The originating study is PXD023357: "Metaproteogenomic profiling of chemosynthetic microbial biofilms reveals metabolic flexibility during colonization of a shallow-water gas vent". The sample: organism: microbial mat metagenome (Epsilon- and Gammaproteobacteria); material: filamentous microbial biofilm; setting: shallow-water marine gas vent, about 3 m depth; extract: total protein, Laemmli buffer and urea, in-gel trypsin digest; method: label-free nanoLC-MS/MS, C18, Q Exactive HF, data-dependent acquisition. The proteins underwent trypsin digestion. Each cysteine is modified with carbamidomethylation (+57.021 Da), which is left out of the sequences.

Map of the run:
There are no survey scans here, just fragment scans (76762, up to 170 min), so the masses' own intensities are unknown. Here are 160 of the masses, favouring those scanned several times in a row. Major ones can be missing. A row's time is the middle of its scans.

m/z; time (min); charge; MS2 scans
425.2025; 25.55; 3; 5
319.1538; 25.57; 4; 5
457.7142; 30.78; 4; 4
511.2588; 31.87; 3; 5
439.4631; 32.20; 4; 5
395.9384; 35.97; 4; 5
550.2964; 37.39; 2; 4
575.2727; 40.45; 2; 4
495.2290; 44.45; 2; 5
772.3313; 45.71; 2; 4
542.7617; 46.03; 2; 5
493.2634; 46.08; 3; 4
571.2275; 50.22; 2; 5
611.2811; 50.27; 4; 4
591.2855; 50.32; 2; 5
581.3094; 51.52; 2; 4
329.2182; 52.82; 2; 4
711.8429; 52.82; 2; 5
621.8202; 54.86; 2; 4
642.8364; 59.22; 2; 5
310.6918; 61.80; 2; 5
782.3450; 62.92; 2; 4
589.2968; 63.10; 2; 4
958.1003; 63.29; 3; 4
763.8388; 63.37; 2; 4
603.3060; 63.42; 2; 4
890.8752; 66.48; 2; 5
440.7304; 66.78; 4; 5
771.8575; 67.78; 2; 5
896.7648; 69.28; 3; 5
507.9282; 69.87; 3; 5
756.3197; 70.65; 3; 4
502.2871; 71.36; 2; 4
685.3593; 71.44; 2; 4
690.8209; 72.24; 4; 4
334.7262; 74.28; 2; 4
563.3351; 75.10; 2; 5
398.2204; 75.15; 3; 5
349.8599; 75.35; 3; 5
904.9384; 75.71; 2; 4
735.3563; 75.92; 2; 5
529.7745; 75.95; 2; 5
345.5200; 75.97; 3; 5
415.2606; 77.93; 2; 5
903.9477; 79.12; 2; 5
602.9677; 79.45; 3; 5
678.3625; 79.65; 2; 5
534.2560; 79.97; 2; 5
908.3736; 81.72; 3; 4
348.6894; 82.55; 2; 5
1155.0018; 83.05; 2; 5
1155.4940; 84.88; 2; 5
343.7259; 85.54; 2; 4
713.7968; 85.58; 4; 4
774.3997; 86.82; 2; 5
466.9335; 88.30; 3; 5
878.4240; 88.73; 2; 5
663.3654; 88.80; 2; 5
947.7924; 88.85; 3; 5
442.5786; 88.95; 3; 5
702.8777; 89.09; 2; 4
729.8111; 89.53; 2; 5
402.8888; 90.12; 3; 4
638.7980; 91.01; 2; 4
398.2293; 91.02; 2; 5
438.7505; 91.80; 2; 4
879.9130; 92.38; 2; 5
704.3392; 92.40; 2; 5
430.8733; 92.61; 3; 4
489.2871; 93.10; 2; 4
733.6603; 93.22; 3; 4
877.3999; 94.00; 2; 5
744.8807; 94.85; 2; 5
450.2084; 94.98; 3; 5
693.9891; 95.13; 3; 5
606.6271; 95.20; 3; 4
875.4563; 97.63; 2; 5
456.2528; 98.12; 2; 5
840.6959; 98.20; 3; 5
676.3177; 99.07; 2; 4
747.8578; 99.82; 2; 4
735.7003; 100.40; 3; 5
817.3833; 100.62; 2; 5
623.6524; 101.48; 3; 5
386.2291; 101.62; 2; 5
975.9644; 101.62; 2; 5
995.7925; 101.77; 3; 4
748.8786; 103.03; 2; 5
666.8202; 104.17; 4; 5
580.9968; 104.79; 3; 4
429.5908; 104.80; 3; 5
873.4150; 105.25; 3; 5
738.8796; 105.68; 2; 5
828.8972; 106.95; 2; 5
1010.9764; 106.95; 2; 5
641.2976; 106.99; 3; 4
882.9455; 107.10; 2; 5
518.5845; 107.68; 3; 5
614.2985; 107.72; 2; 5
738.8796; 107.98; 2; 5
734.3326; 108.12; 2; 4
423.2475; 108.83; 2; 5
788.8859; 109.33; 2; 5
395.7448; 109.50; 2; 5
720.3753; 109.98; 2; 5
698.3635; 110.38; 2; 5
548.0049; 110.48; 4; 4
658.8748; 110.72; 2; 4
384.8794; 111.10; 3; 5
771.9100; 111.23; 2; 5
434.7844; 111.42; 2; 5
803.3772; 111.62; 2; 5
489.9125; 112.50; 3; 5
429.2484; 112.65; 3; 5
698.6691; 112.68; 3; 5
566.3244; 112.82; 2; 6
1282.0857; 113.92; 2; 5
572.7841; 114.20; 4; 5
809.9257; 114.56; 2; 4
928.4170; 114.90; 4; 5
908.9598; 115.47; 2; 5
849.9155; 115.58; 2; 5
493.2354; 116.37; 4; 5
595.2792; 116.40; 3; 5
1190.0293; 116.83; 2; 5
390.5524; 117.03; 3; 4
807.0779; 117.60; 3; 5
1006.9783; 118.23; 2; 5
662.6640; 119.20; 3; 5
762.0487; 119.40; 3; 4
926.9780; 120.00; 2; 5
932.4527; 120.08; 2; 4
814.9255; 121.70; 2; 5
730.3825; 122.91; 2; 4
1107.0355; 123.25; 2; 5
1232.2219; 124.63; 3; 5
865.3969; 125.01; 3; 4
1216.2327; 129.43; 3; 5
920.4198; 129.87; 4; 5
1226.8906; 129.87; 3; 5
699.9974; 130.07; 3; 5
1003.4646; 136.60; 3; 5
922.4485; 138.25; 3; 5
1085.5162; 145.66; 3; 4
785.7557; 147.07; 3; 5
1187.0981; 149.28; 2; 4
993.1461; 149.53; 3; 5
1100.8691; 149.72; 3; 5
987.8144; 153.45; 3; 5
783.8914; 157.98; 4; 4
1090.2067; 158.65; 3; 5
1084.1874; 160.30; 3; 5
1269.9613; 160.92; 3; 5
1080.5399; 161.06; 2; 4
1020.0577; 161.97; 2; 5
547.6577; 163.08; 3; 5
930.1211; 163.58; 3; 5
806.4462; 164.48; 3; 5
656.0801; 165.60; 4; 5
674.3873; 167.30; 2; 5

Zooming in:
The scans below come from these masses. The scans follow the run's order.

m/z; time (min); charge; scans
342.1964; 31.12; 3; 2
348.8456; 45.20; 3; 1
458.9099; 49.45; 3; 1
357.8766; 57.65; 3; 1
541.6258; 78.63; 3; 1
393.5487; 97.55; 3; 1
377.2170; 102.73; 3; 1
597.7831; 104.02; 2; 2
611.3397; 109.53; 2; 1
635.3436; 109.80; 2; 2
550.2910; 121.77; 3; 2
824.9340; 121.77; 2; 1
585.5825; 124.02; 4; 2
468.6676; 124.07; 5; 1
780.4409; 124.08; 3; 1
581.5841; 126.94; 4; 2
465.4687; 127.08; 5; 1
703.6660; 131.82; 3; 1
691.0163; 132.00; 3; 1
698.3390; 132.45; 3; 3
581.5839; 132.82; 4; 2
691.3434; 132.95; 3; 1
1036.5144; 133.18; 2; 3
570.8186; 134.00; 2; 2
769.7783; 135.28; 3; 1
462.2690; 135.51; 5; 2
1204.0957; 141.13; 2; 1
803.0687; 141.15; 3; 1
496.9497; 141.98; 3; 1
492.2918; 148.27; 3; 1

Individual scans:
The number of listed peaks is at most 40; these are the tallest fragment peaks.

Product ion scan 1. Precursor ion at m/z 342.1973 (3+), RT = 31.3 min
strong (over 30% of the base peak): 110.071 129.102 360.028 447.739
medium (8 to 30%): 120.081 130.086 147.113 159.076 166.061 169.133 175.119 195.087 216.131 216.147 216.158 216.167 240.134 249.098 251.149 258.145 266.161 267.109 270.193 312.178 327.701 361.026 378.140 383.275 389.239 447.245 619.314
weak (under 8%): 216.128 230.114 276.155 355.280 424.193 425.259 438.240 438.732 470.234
First choice: no peptide assigned

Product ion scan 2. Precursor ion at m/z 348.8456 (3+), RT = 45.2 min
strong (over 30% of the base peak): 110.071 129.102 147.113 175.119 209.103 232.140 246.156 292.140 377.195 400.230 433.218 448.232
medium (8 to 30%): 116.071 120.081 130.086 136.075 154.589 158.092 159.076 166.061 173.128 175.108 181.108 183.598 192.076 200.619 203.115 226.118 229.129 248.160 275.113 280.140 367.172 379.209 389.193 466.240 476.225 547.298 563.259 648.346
First choice: AHASIDAMAR at M+2
Probability correct: 90%
Also possible: none
Interpreted peaks: 175.12 -> y1, 246.16 -> y2, 377.20 -> y3, 448.23 -> y4, 563.26 -> y5, 209.10 -> b2, 280.14 -> b3, 367.17 -> b4, 158.09 -> y1-NH3, 229.13 -> y2-NH3, 181.11 -> a2, 159.08 -> internal AS, 110.07 -> imm. H

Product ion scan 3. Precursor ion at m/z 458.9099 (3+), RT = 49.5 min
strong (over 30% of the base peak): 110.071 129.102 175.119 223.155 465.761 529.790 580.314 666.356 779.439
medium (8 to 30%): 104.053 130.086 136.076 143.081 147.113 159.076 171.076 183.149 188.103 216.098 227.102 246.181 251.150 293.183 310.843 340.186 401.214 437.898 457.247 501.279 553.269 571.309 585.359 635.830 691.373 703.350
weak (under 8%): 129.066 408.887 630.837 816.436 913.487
First choice: NTTGAPIYRPER
Probability correct: 99%
Also possible: none
Interpreted peaks: 175.12 -> y1, 401.21 -> y3, 465.76 -> y7²⁺, 501.28 -> y8²⁺, 529.79 -> y9²⁺, 580.31 -> y10²⁺, 630.84 -> y11²⁺, 216.10 -> b2, 703.35 -> y5-NH3, 816.44 -> y6-NH3, 913.49 -> y7-NH3, 457.25 -> y7-NH3²⁺, 571.31 -> y10-H2O²⁺, 188.10 -> a2, 129.07 -> internal GA, 159.08 -> internal TG, 227.10 -> internal PE, 136.08 -> imm. Y

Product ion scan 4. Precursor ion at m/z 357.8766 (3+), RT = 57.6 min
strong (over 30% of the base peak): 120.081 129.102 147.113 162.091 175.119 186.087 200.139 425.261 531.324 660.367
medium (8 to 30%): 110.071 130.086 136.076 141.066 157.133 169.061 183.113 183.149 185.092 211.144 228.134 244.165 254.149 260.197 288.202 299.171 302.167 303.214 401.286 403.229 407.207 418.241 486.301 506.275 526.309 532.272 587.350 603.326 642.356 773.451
First choice: LANIELDRK
Probability correct: 99%
Also possible: none
Interpreted peaks: 147.11 -> y1, 303.21 -> y2, 418.24 -> y3, 531.32 -> y4, 660.37 -> y5, 773.45 -> y6, 299.17 -> b3, 129.10 -> y1-H2O, 130.09 -> y1-NH3, 642.36 -> y5-H2O, 157.13 -> a2

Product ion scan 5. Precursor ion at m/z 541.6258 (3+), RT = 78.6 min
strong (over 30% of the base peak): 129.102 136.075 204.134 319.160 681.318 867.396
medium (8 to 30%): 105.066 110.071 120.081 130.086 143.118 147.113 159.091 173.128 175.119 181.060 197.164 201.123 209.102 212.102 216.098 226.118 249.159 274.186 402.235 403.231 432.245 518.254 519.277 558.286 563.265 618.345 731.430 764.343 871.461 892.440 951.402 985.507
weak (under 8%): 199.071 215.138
First choice: KIEYDDKIVSLN[Deamidated]GK
Probability correct: 99%
Also possible: none
Interpreted peaks: 147.11 -> y1, 204.13 -> y2, 319.16 -> y3, 432.25 -> y4, 519.28 -> y5, 618.35 -> y6, 731.43 -> y7, 764.34 -> b6, 892.44 -> b7, 129.10 -> y1-H2O, 130.09 -> y1-NH3, 136.08 -> imm. Y

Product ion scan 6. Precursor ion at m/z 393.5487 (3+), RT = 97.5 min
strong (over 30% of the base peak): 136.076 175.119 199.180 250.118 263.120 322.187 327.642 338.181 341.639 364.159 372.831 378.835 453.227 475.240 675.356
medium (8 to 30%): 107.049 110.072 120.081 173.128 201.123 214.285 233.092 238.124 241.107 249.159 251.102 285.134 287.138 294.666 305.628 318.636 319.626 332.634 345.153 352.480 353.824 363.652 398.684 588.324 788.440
First choice: NYLISIHYR
Probability correct: 99%
Also possible: none
Interpreted peaks: 175.12 -> y1, 338.18 -> y2, 475.24 -> y3, 238.12 -> y3²⁺, 588.32 -> y4, 294.67 -> y4²⁺, 675.36 -> y5, 788.44 -> y6, 250.12 -> a2, 173.13 -> internal IS-CO, 201.12 -> internal IS, 110.07 -> imm. H, 136.08 -> imm. Y

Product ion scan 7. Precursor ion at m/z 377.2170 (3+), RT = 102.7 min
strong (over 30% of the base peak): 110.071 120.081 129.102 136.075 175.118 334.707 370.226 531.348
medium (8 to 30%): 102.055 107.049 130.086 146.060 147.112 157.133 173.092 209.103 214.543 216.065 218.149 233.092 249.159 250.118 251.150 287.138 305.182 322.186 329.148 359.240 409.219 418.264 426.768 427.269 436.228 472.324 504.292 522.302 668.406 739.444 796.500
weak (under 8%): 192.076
First choice: NYIAHILSAK
Probability correct: 99%
Also possible: none
Interpreted peaks: 147.11 -> y1, 218.15 -> y2, 305.18 -> y3, 418.26 -> y4, 531.35 -> y5, 668.41 -> y6, 334.71 -> y6²⁺, 739.44 -> y7, 370.23 -> y7²⁺, 426.77 -> y8²⁺, 129.10 -> y1-H2O, 130.09 -> y1-NH3, 250.12 -> a2, 209.10 -> internal AH, 251.15 -> internal HI, 322.19 -> internal IAH, 110.07 -> imm. H, 136.08 -> imm. Y

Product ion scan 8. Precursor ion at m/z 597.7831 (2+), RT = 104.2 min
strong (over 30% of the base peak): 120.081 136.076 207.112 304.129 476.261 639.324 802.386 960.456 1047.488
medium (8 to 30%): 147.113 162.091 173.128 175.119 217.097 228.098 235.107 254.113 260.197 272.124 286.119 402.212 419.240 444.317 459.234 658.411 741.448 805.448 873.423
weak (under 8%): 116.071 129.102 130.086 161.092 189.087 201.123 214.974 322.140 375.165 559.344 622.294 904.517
First choice: FSSAYYGPFR
Probability correct: 99%
Also possible: none
Interpreted peaks: 175.12 -> y1, 419.24 -> y3, 476.26 -> y4, 639.32 -> y5, 802.39 -> y6, 873.42 -> y7, 960.46 -> y8, 1047.49 -> y9, 235.11 -> b2, 322.14 -> b3, 402.21 -> y3-NH3, 459.23 -> y4-NH3, 622.29 -> y5-NH3, 217.10 -> b2-H2O, 304.13 -> b3-H2O, 375.17 -> b4-H2O, 207.11 -> a2, 120.08 -> imm. F, 136.08 -> imm. Y

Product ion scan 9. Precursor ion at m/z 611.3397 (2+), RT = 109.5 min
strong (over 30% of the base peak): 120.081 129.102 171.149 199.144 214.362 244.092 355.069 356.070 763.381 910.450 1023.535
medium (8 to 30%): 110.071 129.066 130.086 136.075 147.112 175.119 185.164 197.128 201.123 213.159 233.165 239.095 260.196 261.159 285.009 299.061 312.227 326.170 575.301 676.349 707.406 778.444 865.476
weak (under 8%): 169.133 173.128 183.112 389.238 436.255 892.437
First choice: VVIFSTGEELK
Probability correct: 99%
Also possible: none
Interpreted peaks: 147.11 -> y1, 260.20 -> y2, 389.24 -> y3, 575.30 -> y5, 676.35 -> y6, 763.38 -> y7, 910.45 -> y8, 1023.54 -> y9, 199.14 -> b2, 312.23 -> b3, 129.10 -> y1-H2O, 130.09 -> y1-NH3, 892.44 -> y8-H2O, 171.15 -> a2, 185.16 -> internal VI-CO, 213.16 -> internal VI, 233.17 -> internal IF-CO, 261.16 -> internal IF, 120.08 -> imm. F

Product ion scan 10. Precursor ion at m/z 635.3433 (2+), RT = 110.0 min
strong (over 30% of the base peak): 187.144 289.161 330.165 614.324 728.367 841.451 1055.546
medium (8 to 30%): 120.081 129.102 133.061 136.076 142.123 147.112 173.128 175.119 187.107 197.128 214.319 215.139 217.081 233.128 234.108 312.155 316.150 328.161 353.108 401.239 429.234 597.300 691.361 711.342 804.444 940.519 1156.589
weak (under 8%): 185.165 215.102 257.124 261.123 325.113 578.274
First choice: ITDVLNPLDNR
Probability correct: 99%
Also possible: none
Interpreted peaks: 175.12 -> y1, 289.16 -> y2, 614.32 -> y5, 728.37 -> y6, 841.45 -> y7, 940.52 -> y8, 1055.55 -> y9, 1156.59 -> y10, 215.14 -> b2, 330.17 -> b3, 429.23 -> b4, 597.30 -> y5-NH3, 711.34 -> y6-NH3, 197.13 -> b2-H2O, 312.16 -> b3-H2O, 187.14 -> a2, 401.24 -> a4, 187.11 -> internal DV-CO, 215.10 -> internal DV, 217.08 -> internal TD, 316.15 -> internal TDV

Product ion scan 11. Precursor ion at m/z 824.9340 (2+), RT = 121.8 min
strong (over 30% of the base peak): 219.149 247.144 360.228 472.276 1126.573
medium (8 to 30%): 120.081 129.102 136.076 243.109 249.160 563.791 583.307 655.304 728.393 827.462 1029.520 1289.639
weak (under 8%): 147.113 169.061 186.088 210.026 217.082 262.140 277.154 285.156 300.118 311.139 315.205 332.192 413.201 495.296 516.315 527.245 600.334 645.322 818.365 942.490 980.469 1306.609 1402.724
First choice: FVLYPSDVQQPIDK
Probability correct: 99%
Also possible: none
Interpreted peaks: 147.11 -> y1, 262.14 -> y2, 472.28 -> y4, 600.33 -> y5, 728.39 -> y6, 827.46 -> y7, 942.49 -> y8, 1029.52 -> y9, 1126.57 -> y10, 563.79 -> y10²⁺, 1289.64 -> y11, 645.32 -> y11²⁺, 1402.72 -> y12, 247.14 -> b2, 360.23 -> b3, 129.10 -> y1-H2O, 583.31 -> y5-NH3, 219.15 -> a2, 249.16 -> internal LY-CO, 277.15 -> internal LY, 300.12 -> internal PSD, 527.25 -> internal PSDVQ, 655.30 -> internal PSDVQQ, 120.08 -> imm. F, 136.08 -> imm. Y

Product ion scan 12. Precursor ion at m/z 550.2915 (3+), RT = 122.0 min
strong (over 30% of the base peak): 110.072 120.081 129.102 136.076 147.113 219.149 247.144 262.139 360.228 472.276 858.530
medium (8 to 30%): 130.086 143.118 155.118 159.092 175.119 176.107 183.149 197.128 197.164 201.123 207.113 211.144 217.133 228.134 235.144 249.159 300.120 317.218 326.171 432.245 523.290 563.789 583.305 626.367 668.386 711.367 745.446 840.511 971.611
The same neutral mass as scan 11, at another charge and at about the same time. Recurring here: scan 11's b2, b3, y1, y2, y4 and y10²⁺.
First choice: FVLYPSDVQQPIDK
Probability correct: 90%
Also possible: none
Interpreted peaks: 147.11 -> y1, 262.14 -> y2, 472.28 -> y4, 563.79 -> y10²⁺, 247.14 -> b2, 360.23 -> b3, 523.29 -> b4, 129.10 -> y1-H2O, 130.09 -> y1-NH3, 583.31 -> y5-NH3, 711.37 -> y6-NH3, 219.15 -> a2, 183.15 -> internal PI-CO, 211.14 -> internal PI, 228.13 -> internal VQ, 300.12 -> internal PSD, 326.17 -> internal PID, 120.08 -> imm. F, 136.08 -> imm. Y

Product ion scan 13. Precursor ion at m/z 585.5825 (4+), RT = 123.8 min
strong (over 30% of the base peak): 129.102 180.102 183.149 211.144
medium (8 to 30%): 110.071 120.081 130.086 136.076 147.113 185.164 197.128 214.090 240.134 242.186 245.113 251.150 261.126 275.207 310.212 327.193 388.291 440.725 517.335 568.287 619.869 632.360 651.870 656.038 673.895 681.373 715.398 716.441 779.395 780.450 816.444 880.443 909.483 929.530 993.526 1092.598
First choice: LM[Oxidation]IHGLVEKPIVLTM[Oxidation]DELKK
Probability correct: 99%
Also possible: none
Interpreted peaks: 147.11 -> y1, 275.21 -> y2, 388.29 -> y3, 517.34 -> y4, 632.36 -> y5, 779.40 -> y6, 880.44 -> y7, 440.73 -> y7²⁺, 993.53 -> y8, 1092.60 -> y9, 651.87 -> y11²⁺, 656.04 -> y17³⁺, 261.13 -> b2, 568.29 -> b5, 681.37 -> b6, 909.48 -> b8, 673.90 -> b12²⁺, 129.10 -> y1-H2O, 130.09 -> y1-NH3, 715.40 -> y6-CH4SO, 816.44 -> y7-CH4SO, 929.53 -> y8-CH4SO, 619.87 -> y11-CH4SO²⁺, 197.13 -> b2-CH4SO, 310.21 -> b3-CH4SO, 716.44 -> b7-CH4SO, 183.15 -> internal PI-CO, 211.14 -> internal PI, 242.19 -> internal LK, 251.15 -> internal IH, 110.07 -> imm. H

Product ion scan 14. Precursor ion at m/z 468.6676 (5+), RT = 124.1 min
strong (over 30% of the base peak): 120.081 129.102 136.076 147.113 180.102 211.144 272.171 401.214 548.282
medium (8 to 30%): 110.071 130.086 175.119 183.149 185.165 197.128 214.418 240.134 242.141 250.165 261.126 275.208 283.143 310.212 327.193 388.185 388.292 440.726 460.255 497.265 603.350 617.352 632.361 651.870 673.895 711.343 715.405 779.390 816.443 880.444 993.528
The same neutral mass as scan 13, in a different charge state and at about the same time. Recurring here: that scan's y2, y3, y5, y6, y7, y7²⁺, y8 and y11²⁺.
First choice: LM[Oxidation]IHGLVEKPIVLTM[Oxidation]DELKK
Probability correct: 99%
Also possible: none
Interpreted peaks: 147.11 -> y1, 275.21 -> y2, 388.29 -> y3, 632.36 -> y5, 779.39 -> y6, 880.44 -> y7, 440.73 -> y7²⁺, 993.53 -> y8, 497.27 -> y8²⁺, 651.87 -> y11²⁺, 261.13 -> b2, 673.90 -> b12²⁺, 129.10 -> y1-H2O, 130.09 -> y1-NH3, 250.17 -> y4-H2O²⁺, 816.44 -> y7-CH4SO, 197.13 -> b2-CH4SO, 310.21 -> b3-CH4SO, 110.07 -> imm. H

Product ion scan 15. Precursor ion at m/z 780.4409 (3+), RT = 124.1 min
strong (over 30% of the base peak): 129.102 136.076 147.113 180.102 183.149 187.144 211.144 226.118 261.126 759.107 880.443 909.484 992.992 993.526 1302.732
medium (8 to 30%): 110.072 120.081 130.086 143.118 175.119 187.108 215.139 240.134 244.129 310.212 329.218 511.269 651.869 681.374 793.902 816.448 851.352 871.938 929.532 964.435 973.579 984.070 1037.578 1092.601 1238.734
Same neutral mass as scan 13, at another charge and at about the same time. Recurring here: that scan's b2, b6, b8, y1, y7, y8, y9 and y11²⁺.
First choice: LM[Oxidation]IHGLVEKPIVLTM[Oxidation]DELKK
Probability correct: 90%
Also possible: none
Interpreted peaks: 147.11 -> y1, 880.44 -> y7, 993.53 -> y8, 1092.60 -> y9, 1302.73 -> y11, 651.87 -> y11²⁺, 261.13 -> b2, 511.27 -> b4, 681.37 -> b6, 909.48 -> b8, 1037.58 -> b9, 129.10 -> y1-H2O, 130.09 -> y1-NH3, 816.45 -> y7-CH4SO, 929.53 -> y8-CH4SO, 1238.73 -> y11-CH4SO, 310.21 -> b3-CH4SO, 973.58 -> b9-CH4SO, 759.11 -> precursor-CH4SO³⁺, 110.07 -> imm. H

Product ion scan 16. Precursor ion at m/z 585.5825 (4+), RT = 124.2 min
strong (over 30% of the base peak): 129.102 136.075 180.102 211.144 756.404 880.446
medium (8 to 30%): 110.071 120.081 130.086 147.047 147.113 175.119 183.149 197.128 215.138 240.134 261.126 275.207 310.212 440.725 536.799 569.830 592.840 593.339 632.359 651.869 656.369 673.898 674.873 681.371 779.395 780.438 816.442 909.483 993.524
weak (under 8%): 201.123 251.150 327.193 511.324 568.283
Same precursor as scan 13 and at about the same time. Shared peaks include that scan's y1, y2, y5, y6, y7, y7²⁺, y8 and y11²⁺.
First choice: LM[Oxidation]IHGLVEKPIVLTM[Oxidation]DELKK
Probability correct: 99%
Also possible: none
Interpreted peaks: 147.11 -> y1, 275.21 -> y2, 632.36 -> y5, 779.40 -> y6, 880.45 -> y7, 440.73 -> y7²⁺, 993.52 -> y8, 651.87 -> y11²⁺, 261.13 -> b2, 681.37 -> b6, 780.44 -> b7, 909.48 -> b8, 673.90 -> b12²⁺, 129.10 -> y1-H2O, 130.09 -> y1-NH3, 816.44 -> y7-CH4SO, 197.13 -> b2-CH4SO, 310.21 -> b3-CH4SO, 110.07 -> imm. H

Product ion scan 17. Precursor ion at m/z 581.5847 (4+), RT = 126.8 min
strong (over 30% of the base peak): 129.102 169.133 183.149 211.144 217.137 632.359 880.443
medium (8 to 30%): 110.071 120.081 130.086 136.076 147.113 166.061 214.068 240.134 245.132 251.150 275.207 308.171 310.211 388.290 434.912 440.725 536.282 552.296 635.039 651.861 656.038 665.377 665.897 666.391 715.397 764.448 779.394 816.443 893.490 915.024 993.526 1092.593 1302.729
Compared with scan 15, this peptide measures about 15.99 Da lighter. Recurring here: scan 15's y1, y7, y8, y9 and y11. Moved by the same mass: that scan's b2 to 245.13, b6 to 665.38, b8 to 893.49.
First choice: LMIHGLVEKPIVLTM[Oxidation]DELKK
Probability correct: 99%
Also possible: none
Interpreted peaks: 147.11 -> y1, 275.21 -> y2, 388.29 -> y3, 632.36 -> y5, 779.39 -> y6, 880.44 -> y7, 440.73 -> y7²⁺, 993.53 -> y8, 1092.59 -> y9, 1302.73 -> y11, 434.91 -> y11³⁺, 915.02 -> y16²⁺, 656.04 -> y17³⁺, 245.13 -> b2, 552.30 -> b5, 665.38 -> b6, 764.45 -> b7, 893.49 -> b8, 665.90 -> b12²⁺, 129.10 -> y1-H2O, 130.09 -> y1-NH3, 308.17 -> y5-NH3²⁺, 715.40 -> y6-CH4SO, 816.44 -> y7-CH4SO, 217.14 -> a2, 183.15 -> internal PI-CO, 211.14 -> internal PI, 251.15 -> internal IH, 310.21 -> internal PIV, 110.07 -> imm. H

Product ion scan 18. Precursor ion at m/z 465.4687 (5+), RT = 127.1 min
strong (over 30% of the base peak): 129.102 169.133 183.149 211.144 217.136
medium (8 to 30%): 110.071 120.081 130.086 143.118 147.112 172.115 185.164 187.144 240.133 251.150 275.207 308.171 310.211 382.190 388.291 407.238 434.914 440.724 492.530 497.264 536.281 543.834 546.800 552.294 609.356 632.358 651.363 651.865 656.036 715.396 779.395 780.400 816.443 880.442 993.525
The same neutral mass as scan 17, in a different charge state and at about the same time. Recurring here: that scan's y3, y5, y6, y7, y7²⁺, y8, y11³⁺ and y17³⁺.
First choice: LMIHGLVEKPIVLTM[Oxidation]DELKK
Probability correct: 98%
Also possible: none
Interpreted peaks: 147.11 -> y1, 275.21 -> y2, 388.29 -> y3, 632.36 -> y5, 779.40 -> y6, 880.44 -> y7, 440.72 -> y7²⁺, 993.53 -> y8, 497.26 -> y8²⁺, 546.80 -> y9²⁺, 651.87 -> y11²⁺, 434.91 -> y11³⁺, 656.04 -> y17³⁺, 552.29 -> b5, 129.10 -> y1-H2O, 130.09 -> y1-NH3, 308.17 -> y5-NH3²⁺, 715.40 -> y6-CH4SO, 816.44 -> y7-CH4SO, 217.14 -> a2, 183.15 -> internal PI-CO, 211.14 -> internal PI, 251.15 -> internal IH, 310.21 -> internal PIV, 382.19 -> internal MIH, 407.24 -> internal HGLV, 110.07 -> imm. H

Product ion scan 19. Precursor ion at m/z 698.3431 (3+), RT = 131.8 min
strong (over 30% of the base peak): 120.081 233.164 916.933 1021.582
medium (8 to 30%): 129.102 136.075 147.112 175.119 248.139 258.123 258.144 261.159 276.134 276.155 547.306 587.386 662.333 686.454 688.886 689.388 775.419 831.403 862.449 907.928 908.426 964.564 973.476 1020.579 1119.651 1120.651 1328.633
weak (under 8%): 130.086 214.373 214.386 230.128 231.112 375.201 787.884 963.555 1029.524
First choice: no peptide assigned

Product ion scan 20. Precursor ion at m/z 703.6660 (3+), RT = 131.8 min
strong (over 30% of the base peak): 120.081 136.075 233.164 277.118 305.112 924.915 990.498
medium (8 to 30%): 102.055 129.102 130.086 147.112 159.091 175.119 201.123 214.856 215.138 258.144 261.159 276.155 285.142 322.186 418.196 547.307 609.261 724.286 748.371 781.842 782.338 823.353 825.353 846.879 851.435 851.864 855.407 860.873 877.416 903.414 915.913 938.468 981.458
First choice: FLGNSFVASGGTASLDSAIEK and a calcium ion in place of two protons (+37.947 Da), position not fixed by the fragments
Probability correct: 40%
Also possible: none
Interpreted peaks: 147.11 -> y1, 276.16 -> y2, 547.31 -> y5, 924.92 -> y19²⁺, 981.46 -> y20²⁺, 261.16 -> b2, 129.10 -> y1-H2O, 130.09 -> y1-NH3, 258.14 -> y2-H2O, 915.91 -> y19-H2O²⁺, 748.37 -> b7-NH3, 233.16 -> a2, 201.12 -> internal SL, 102.06 -> imm. E, 120.08 -> imm. F

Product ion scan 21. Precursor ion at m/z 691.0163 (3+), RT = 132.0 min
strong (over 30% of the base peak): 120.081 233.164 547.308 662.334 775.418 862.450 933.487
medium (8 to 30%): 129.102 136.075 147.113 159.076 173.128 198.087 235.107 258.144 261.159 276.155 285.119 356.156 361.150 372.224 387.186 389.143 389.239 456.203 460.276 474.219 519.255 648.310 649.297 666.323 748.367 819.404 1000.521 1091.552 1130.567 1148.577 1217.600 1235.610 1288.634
First choice: FLGNSFVASGGTASLDSAIEK
Probability correct: 99%
Also possible: none
Interpreted peaks: 147.11 -> y1, 276.16 -> y2, 389.24 -> y3, 460.28 -> y4, 547.31 -> y5, 662.33 -> y6, 775.42 -> y7, 862.45 -> y8, 933.49 -> y9, 1091.55 -> y11, 1148.58 -> y12, 1235.61 -> y13, 261.16 -> b2, 519.26 -> b5, 666.32 -> b6, 129.10 -> y1-H2O, 258.14 -> y2-H2O, 1130.57 -> y12-H2O, 1217.60 -> y13-H2O, 1288.63 -> y14-H2O, 648.31 -> b6-H2O, 649.30 -> b6-NH3, 748.37 -> b7-NH3, 819.40 -> b8-NH3, 233.16 -> a2, 159.08 -> internal AS, 235.11 -> internal SF, 387.19 -> internal ASLD, 120.08 -> imm. F

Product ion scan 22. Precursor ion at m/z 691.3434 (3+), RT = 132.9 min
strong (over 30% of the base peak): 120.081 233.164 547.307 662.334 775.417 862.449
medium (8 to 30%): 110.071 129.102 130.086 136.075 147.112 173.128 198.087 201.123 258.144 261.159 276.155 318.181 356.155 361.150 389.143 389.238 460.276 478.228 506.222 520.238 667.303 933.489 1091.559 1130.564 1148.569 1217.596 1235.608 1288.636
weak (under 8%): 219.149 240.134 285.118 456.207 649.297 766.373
Compared with scan 21, this peptide measures about 0.98 Da heavier. The peaks in common include that scan's y5, y6, y7, y8, y9, y11, y12 and y13. Moved by the same mass: that scan's b5 to 520.24, b6 to 667.30.
First choice: FLGN[Deamidated]SFVASGGTASLDSAIEK
Probability correct: 95%
Also possible: none
Interpreted peaks: 147.11 -> y1, 276.16 -> y2, 389.24 -> y3, 460.28 -> y4, 547.31 -> y5, 662.33 -> y6, 775.42 -> y7, 862.45 -> y8, 933.49 -> y9, 1091.56 -> y11, 1148.57 -> y12, 1235.61 -> y13, 261.16 -> b2, 318.18 -> b3, 520.24 -> b5, 667.30 -> b6, 766.37 -> b7, 129.10 -> y1-H2O, 130.09 -> y1-NH3, 258.14 -> y2-H2O, 1130.56 -> y12-H2O, 1217.60 -> y13-H2O, 1288.64 -> y14-H2O, 649.30 -> b6-H2O, 233.16 -> a2, 173.13 -> internal SL-CO, 201.12 -> internal SL, 120.08 -> imm. F

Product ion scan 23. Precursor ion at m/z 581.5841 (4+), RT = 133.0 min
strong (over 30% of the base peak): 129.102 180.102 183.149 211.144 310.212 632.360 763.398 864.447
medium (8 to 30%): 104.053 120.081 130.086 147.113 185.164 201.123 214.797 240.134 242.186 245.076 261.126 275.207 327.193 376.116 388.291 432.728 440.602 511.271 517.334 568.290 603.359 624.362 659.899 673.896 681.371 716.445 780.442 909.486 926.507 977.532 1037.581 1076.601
Same neutral mass as scan 18, in a different charge state, but 6 min later. A modification may sit on another residue here, which would move the fragments between the two sites. Shared peaks include that scan's y1, y2, y3 and y5.
First choice: LM[Oxidation]IHGLVEKPIVLTMDELKK
Probability correct: 99%
Also possible: none
Interpreted peaks: 147.11 -> y1, 275.21 -> y2, 388.29 -> y3, 517.33 -> y4, 632.36 -> y5, 763.40 -> y6, 864.45 -> y7, 432.73 -> y7²⁺, 977.53 -> y8, 1076.60 -> y9, 261.13 -> b2, 511.27 -> b4, 568.29 -> b5, 681.37 -> b6, 780.44 -> b7, 909.49 -> b8, 1037.58 -> b9, 624.36 -> b11²⁺, 673.90 -> b12²⁺, 129.10 -> y1-H2O, 130.09 -> y1-NH3, 310.21 -> b3-CH4SO, 716.45 -> b7-CH4SO, 183.15 -> internal PI-CO, 211.14 -> internal PI, 242.19 -> internal LK, 245.08 -> internal DE, 376.12 -> internal MDE, 104.05 -> imm. M

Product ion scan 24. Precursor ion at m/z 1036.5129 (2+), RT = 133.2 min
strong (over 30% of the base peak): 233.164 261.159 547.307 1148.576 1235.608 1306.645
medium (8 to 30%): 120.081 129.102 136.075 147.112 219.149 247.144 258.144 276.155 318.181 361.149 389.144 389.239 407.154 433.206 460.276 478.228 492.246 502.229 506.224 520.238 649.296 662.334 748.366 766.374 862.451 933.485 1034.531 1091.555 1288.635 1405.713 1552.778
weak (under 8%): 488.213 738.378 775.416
Same neutral mass as scan 22, in a different charge state and at about the same time. The peaks in common include scan 22's y5, y6, y7, y8, y9, y11, y12 and y13.
First choice: FLGN[Deamidated]SFVASGGTASLDSAIEK
Probability correct: 98%
Also possible: none
Interpreted peaks: 147.11 -> y1, 276.16 -> y2, 389.24 -> y3, 460.28 -> y4, 547.31 -> y5, 662.33 -> y6, 775.42 -> y7, 862.45 -> y8, 933.49 -> y9, 1034.53 -> y10, 1091.56 -> y11, 1148.58 -> y12, 1235.61 -> y13, 1306.65 -> y14, 1405.71 -> y15, 1552.78 -> y16, 261.16 -> b2, 318.18 -> b3, 433.21 -> b4, 520.24 -> b5, 766.37 -> b7, 129.10 -> y1-H2O, 258.14 -> y2-H2O, 1288.64 -> y14-H2O, 502.23 -> b5-H2O, 649.30 -> b6-H2O, 748.37 -> b7-H2O, 233.16 -> a2, 492.25 -> a5, 738.38 -> a7, 219.15 -> internal FV-CO, 247.14 -> internal FV, 407.15 -> internal GN[Deamidated]SF, 120.08 -> imm. F

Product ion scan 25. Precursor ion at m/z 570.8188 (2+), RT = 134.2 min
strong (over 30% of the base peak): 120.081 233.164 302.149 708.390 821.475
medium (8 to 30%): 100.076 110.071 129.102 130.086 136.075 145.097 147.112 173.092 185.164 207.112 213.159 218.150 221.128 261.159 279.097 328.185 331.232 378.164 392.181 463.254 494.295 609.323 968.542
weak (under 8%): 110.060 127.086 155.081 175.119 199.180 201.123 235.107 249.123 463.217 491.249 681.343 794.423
First choice: ATFLVDYLAK
Probability correct: 99%
Also possible: none
Interpreted peaks: 147.11 -> y1, 218.15 -> y2, 331.23 -> y3, 494.30 -> y4, 609.32 -> y5, 708.39 -> y6, 821.48 -> y7, 968.54 -> y8, 173.09 -> b2, 129.10 -> y1-H2O, 130.09 -> y1-NH3, 201.12 -> y2-NH3, 155.08 -> b2-H2O, 302.15 -> b3-H2O, 145.10 -> a2, 185.16 -> internal LV-CO, 213.16 -> internal LV, 221.13 -> internal TF-CO, 233.16 -> internal FL-CO, 249.12 -> internal TF, 261.16 -> internal FL, 279.10 -> internal DY, 328.19 -> internal LVD, 378.16 -> internal VDY, 392.18 -> internal DYL, 463.22 -> internal DYLA, 491.25 -> internal LVDY, 120.08 -> imm. F, 136.08 -> imm. Y

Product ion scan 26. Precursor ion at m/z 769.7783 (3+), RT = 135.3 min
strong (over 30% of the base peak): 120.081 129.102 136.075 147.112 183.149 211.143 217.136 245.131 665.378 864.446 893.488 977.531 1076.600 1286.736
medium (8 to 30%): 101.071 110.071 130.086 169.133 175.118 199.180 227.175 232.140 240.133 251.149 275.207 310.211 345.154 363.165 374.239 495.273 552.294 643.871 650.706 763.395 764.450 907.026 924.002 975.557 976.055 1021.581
Against scan 18, the neutral mass is about 15.99 Da lighter. Recurring here: scan 18's b5, y1 and y2. Shifted by that mass, divided by the ion's charge: scan 18's y6 to 763.40, y7 to 864.45, y8 to 977.53, y11²⁺ to 643.87, y17³⁺ to 650.71.
First choice: LMIHGLVEKPIVLTMDELKK
Probability correct: 99%
Also possible: none
Interpreted peaks: 147.11 -> y1, 275.21 -> y2, 763.40 -> y6, 864.45 -> y7, 977.53 -> y8, 1076.60 -> y9, 1286.74 -> y11, 643.87 -> y11²⁺, 907.03 -> y16²⁺, 975.56 -> y17²⁺, 650.71 -> y17³⁺, 245.13 -> b2, 495.27 -> b4, 552.29 -> b5, 665.38 -> b6, 764.45 -> b7, 893.49 -> b8, 1021.58 -> b9, 129.10 -> y1-H2O, 130.09 -> y1-NH3, 217.14 -> a2, 183.15 -> internal PI-CO, 211.14 -> internal PI, 251.15 -> internal IH, 310.21 -> internal PIV, 110.07 -> imm. H, 976.06 -> y17²⁺ M+1

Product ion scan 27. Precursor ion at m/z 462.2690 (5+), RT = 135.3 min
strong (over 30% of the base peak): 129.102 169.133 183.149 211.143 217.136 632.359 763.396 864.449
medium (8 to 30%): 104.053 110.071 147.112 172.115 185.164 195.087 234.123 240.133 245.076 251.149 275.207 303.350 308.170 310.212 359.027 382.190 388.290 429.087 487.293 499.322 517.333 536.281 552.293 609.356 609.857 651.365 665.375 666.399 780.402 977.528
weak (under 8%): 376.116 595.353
The same neutral mass as scan 26, at another charge and at about the same time. Shared peaks include that scan's b5, b6, y1, y2, y6, y7 and y8.
First choice: LMIHGLVEKPIVLTMDELKK
Probability correct: 98%
Also possible: none
Interpreted peaks: 147.11 -> y1, 275.21 -> y2, 388.29 -> y3, 517.33 -> y4, 632.36 -> y5, 763.40 -> y6, 864.45 -> y7, 977.53 -> y8, 595.35 -> y10²⁺, 552.29 -> b5, 665.38 -> b6, 129.10 -> y1-H2O, 499.32 -> y4-H2O, 308.17 -> y5-NH3²⁺, 217.14 -> a2, 183.15 -> internal PI-CO, 195.09 -> internal HG, 211.14 -> internal PI, 245.08 -> internal DE, 251.15 -> internal IH, 310.21 -> internal PIV, 376.12 -> internal MDE, 382.19 -> internal MIH, 104.05 -> imm. M, 110.07 -> imm. H

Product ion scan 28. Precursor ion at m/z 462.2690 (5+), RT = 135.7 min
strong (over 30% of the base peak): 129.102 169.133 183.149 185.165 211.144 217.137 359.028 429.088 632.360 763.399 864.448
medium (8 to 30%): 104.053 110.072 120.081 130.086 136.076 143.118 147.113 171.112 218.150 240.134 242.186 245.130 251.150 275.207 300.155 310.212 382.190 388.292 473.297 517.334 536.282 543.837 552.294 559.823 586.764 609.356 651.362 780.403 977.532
The same precursor as scan 27 and at about the same time. Recurring here: that scan's y1, y2, y3, y4, y5, y6, y7 and y8.
First choice: LMIHGLVEKPIVLTMDELKK
Probability correct: 98%
Also possible: none
Interpreted peaks: 147.11 -> y1, 275.21 -> y2, 388.29 -> y3, 517.33 -> y4, 632.36 -> y5, 763.40 -> y6, 864.45 -> y7, 977.53 -> y8, 245.13 -> b2, 552.29 -> b5, 559.82 -> b10²⁺, 129.10 -> y1-H2O, 130.09 -> y1-NH3, 217.14 -> a2, 310.21 -> internal PIV, 382.19 -> internal MIH, 104.05 -> imm. M, 110.07 -> imm. H

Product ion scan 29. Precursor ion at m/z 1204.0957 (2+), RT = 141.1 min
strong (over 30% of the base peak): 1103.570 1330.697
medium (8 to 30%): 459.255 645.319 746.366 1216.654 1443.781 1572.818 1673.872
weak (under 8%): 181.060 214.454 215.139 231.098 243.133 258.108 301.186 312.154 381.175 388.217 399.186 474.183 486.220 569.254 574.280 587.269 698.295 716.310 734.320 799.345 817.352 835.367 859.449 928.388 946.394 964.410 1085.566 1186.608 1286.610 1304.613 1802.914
First choice: ELSSSTETEINLPFITADASGPK
Probability correct: 99%
Also possible: none
Interpreted peaks: 301.19 -> y3, 388.22 -> y4, 459.26 -> y5, 574.28 -> y6, 645.32 -> y7, 746.37 -> y8, 859.45 -> y9, 1103.57 -> y11, 1216.65 -> y12, 1330.70 -> y13, 1443.78 -> y14, 1572.82 -> y15, 1673.87 -> y16, 1802.91 -> y17, 243.13 -> b2, 734.32 -> b7, 835.37 -> b8, 964.41 -> b9, 1304.61 -> b12, 1085.57 -> y11-H2O, 312.15 -> b3-H2O, 399.19 -> b4-H2O, 486.22 -> b5-H2O, 587.27 -> b6-H2O, 716.31 -> b7-H2O, 817.35 -> b8-H2O, 946.39 -> b9-H2O, 1286.61 -> b12-H2O, 215.14 -> a2, 231.10 -> internal TE, 258.11 -> internal ADA

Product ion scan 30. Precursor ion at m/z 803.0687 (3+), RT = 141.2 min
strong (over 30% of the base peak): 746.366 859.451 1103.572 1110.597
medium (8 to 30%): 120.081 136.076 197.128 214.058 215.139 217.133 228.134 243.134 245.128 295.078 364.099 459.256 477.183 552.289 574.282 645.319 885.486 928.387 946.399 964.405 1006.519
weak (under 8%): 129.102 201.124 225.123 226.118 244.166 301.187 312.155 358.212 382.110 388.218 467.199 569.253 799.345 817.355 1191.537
Same neutral mass as scan 29, in a different charge state and at about the same time. Recurring here: scan 29's y3, y4, y5, y6, y7, y8, y9 and y11.
First choice: ELSSSTETEINLPFITADASGPK
Probability correct: 99%
Also possible: none
Interpreted peaks: 244.17 -> y2, 301.19 -> y3, 388.22 -> y4, 459.26 -> y5, 574.28 -> y6, 645.32 -> y7, 746.37 -> y8, 859.45 -> y9, 1006.52 -> y10, 1103.57 -> y11, 552.29 -> y11²⁺, 243.13 -> b2, 964.41 -> b9, 1191.54 -> b11, 129.10 -> y1-H2O, 225.12 -> b2-H2O, 312.16 -> b3-H2O, 817.36 -> b8-H2O, 946.40 -> b9-H2O, 215.14 -> a2, 201.12 -> internal LS, 217.13 -> internal PF-CO, 228.13 -> internal IN, 245.13 -> internal PF, 358.21 -> internal LPF, 120.08 -> imm. F

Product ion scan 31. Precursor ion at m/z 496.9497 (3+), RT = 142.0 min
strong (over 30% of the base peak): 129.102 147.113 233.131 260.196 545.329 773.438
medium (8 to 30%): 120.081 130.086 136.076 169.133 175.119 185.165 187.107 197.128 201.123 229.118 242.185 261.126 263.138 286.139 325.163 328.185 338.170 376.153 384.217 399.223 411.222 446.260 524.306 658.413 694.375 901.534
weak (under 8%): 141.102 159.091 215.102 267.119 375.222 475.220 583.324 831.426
First choice: M[Oxidation]IDVLKDIVADIK
Probability correct: 99%
Also possible: none
Interpreted peaks: 147.11 -> y1, 260.20 -> y2, 375.22 -> y3, 446.26 -> y4, 545.33 -> y5, 658.41 -> y6, 773.44 -> y7, 901.53 -> y8, 261.13 -> b2, 376.15 -> b3, 475.22 -> b4, 831.43 -> b7, 129.10 -> y1-H2O, 130.09 -> y1-NH3, 242.19 -> y2-H2O, 197.13 -> b2-CH4SO, 411.22 -> b4-CH4SO, 524.31 -> b5-CH4SO, 233.13 -> a2, 187.11 -> internal DV-CO, 201.12 -> internal ID-CO, 215.10 -> internal DV, 229.12 -> internal ID, 286.14 -> internal VAD, 328.19 -> internal IDV, 399.22 -> internal DIVA

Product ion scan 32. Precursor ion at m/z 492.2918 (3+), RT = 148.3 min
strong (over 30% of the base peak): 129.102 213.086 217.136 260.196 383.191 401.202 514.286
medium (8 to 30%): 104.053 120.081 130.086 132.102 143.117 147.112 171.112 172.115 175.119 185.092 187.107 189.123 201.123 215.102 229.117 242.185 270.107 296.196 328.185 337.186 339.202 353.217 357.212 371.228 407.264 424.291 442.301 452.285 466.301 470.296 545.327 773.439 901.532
First choice: MIDVLKDIVADIK at M+2
Probability correct: 80%
Also possible: none
Interpreted peaks: 147.11 -> y1, 260.20 -> y2, 545.33 -> y5, 773.44 -> y7, 901.53 -> y8, 129.10 -> y1-H2O, 130.09 -> y1-NH3, 242.19 -> y2-H2O, 357.21 -> y3-H2O, 217.14 -> a2, 328.19 -> internal IDV, 470.30 -> internal LKDI, 104.05 -> imm. M

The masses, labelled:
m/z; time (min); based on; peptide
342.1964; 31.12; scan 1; unassigned
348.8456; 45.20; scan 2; AHASIDAMAR at M+2
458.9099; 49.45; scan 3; NTTGAPIYRPER
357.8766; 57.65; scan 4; LANIELDRK
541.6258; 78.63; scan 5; KIEYDDKIVSLN[Deamidated]GK
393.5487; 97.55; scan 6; NYLISIHYR
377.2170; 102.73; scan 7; NYIAHILSAK
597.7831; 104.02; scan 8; FSSAYYGPFR
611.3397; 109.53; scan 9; VVIFSTGEELK
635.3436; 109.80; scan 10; ITDVLNPLDNR
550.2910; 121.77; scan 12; FVLYPSDVQQPIDK
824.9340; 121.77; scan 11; FVLYPSDVQQPIDK
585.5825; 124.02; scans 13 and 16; LM[Oxidation]IHGLVEKPIVLTM[Oxidation]DELKK
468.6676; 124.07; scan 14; LM[Oxidation]IHGLVEKPIVLTM[Oxidation]DELKK
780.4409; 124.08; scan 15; LM[Oxidation]IHGLVEKPIVLTM[Oxidation]DELKK
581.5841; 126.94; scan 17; LMIHGLVEKPIVLTM[Oxidation]DELKK
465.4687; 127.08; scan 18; LMIHGLVEKPIVLTM[Oxidation]DELKK
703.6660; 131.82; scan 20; FLGNSFVASGGTASLDSAIEK plus a calcium ion in place of two protons (+37.947 Da), site not determined (only a guess)
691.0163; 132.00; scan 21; FLGNSFVASGGTASLDSAIEK
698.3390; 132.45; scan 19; unassigned
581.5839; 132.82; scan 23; LM[Oxidation]IHGLVEKPIVLTMDELKK
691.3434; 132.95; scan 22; FLGN[Deamidated]SFVASGGTASLDSAIEK
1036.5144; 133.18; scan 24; FLGN[Deamidated]SFVASGGTASLDSAIEK
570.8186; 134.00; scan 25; ATFLVDYLAK
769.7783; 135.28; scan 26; LMIHGLVEKPIVLTMDELKK
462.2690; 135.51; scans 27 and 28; LMIHGLVEKPIVLTMDELKK
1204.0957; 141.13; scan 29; ELSSSTETEINLPFITADASGPK
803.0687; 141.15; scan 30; ELSSSTETEINLPFITADASGPK
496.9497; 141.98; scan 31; M[Oxidation]IDVLKDIVADIK
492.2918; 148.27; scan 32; MIDVLKDIVADIK at M+2 (uncertain)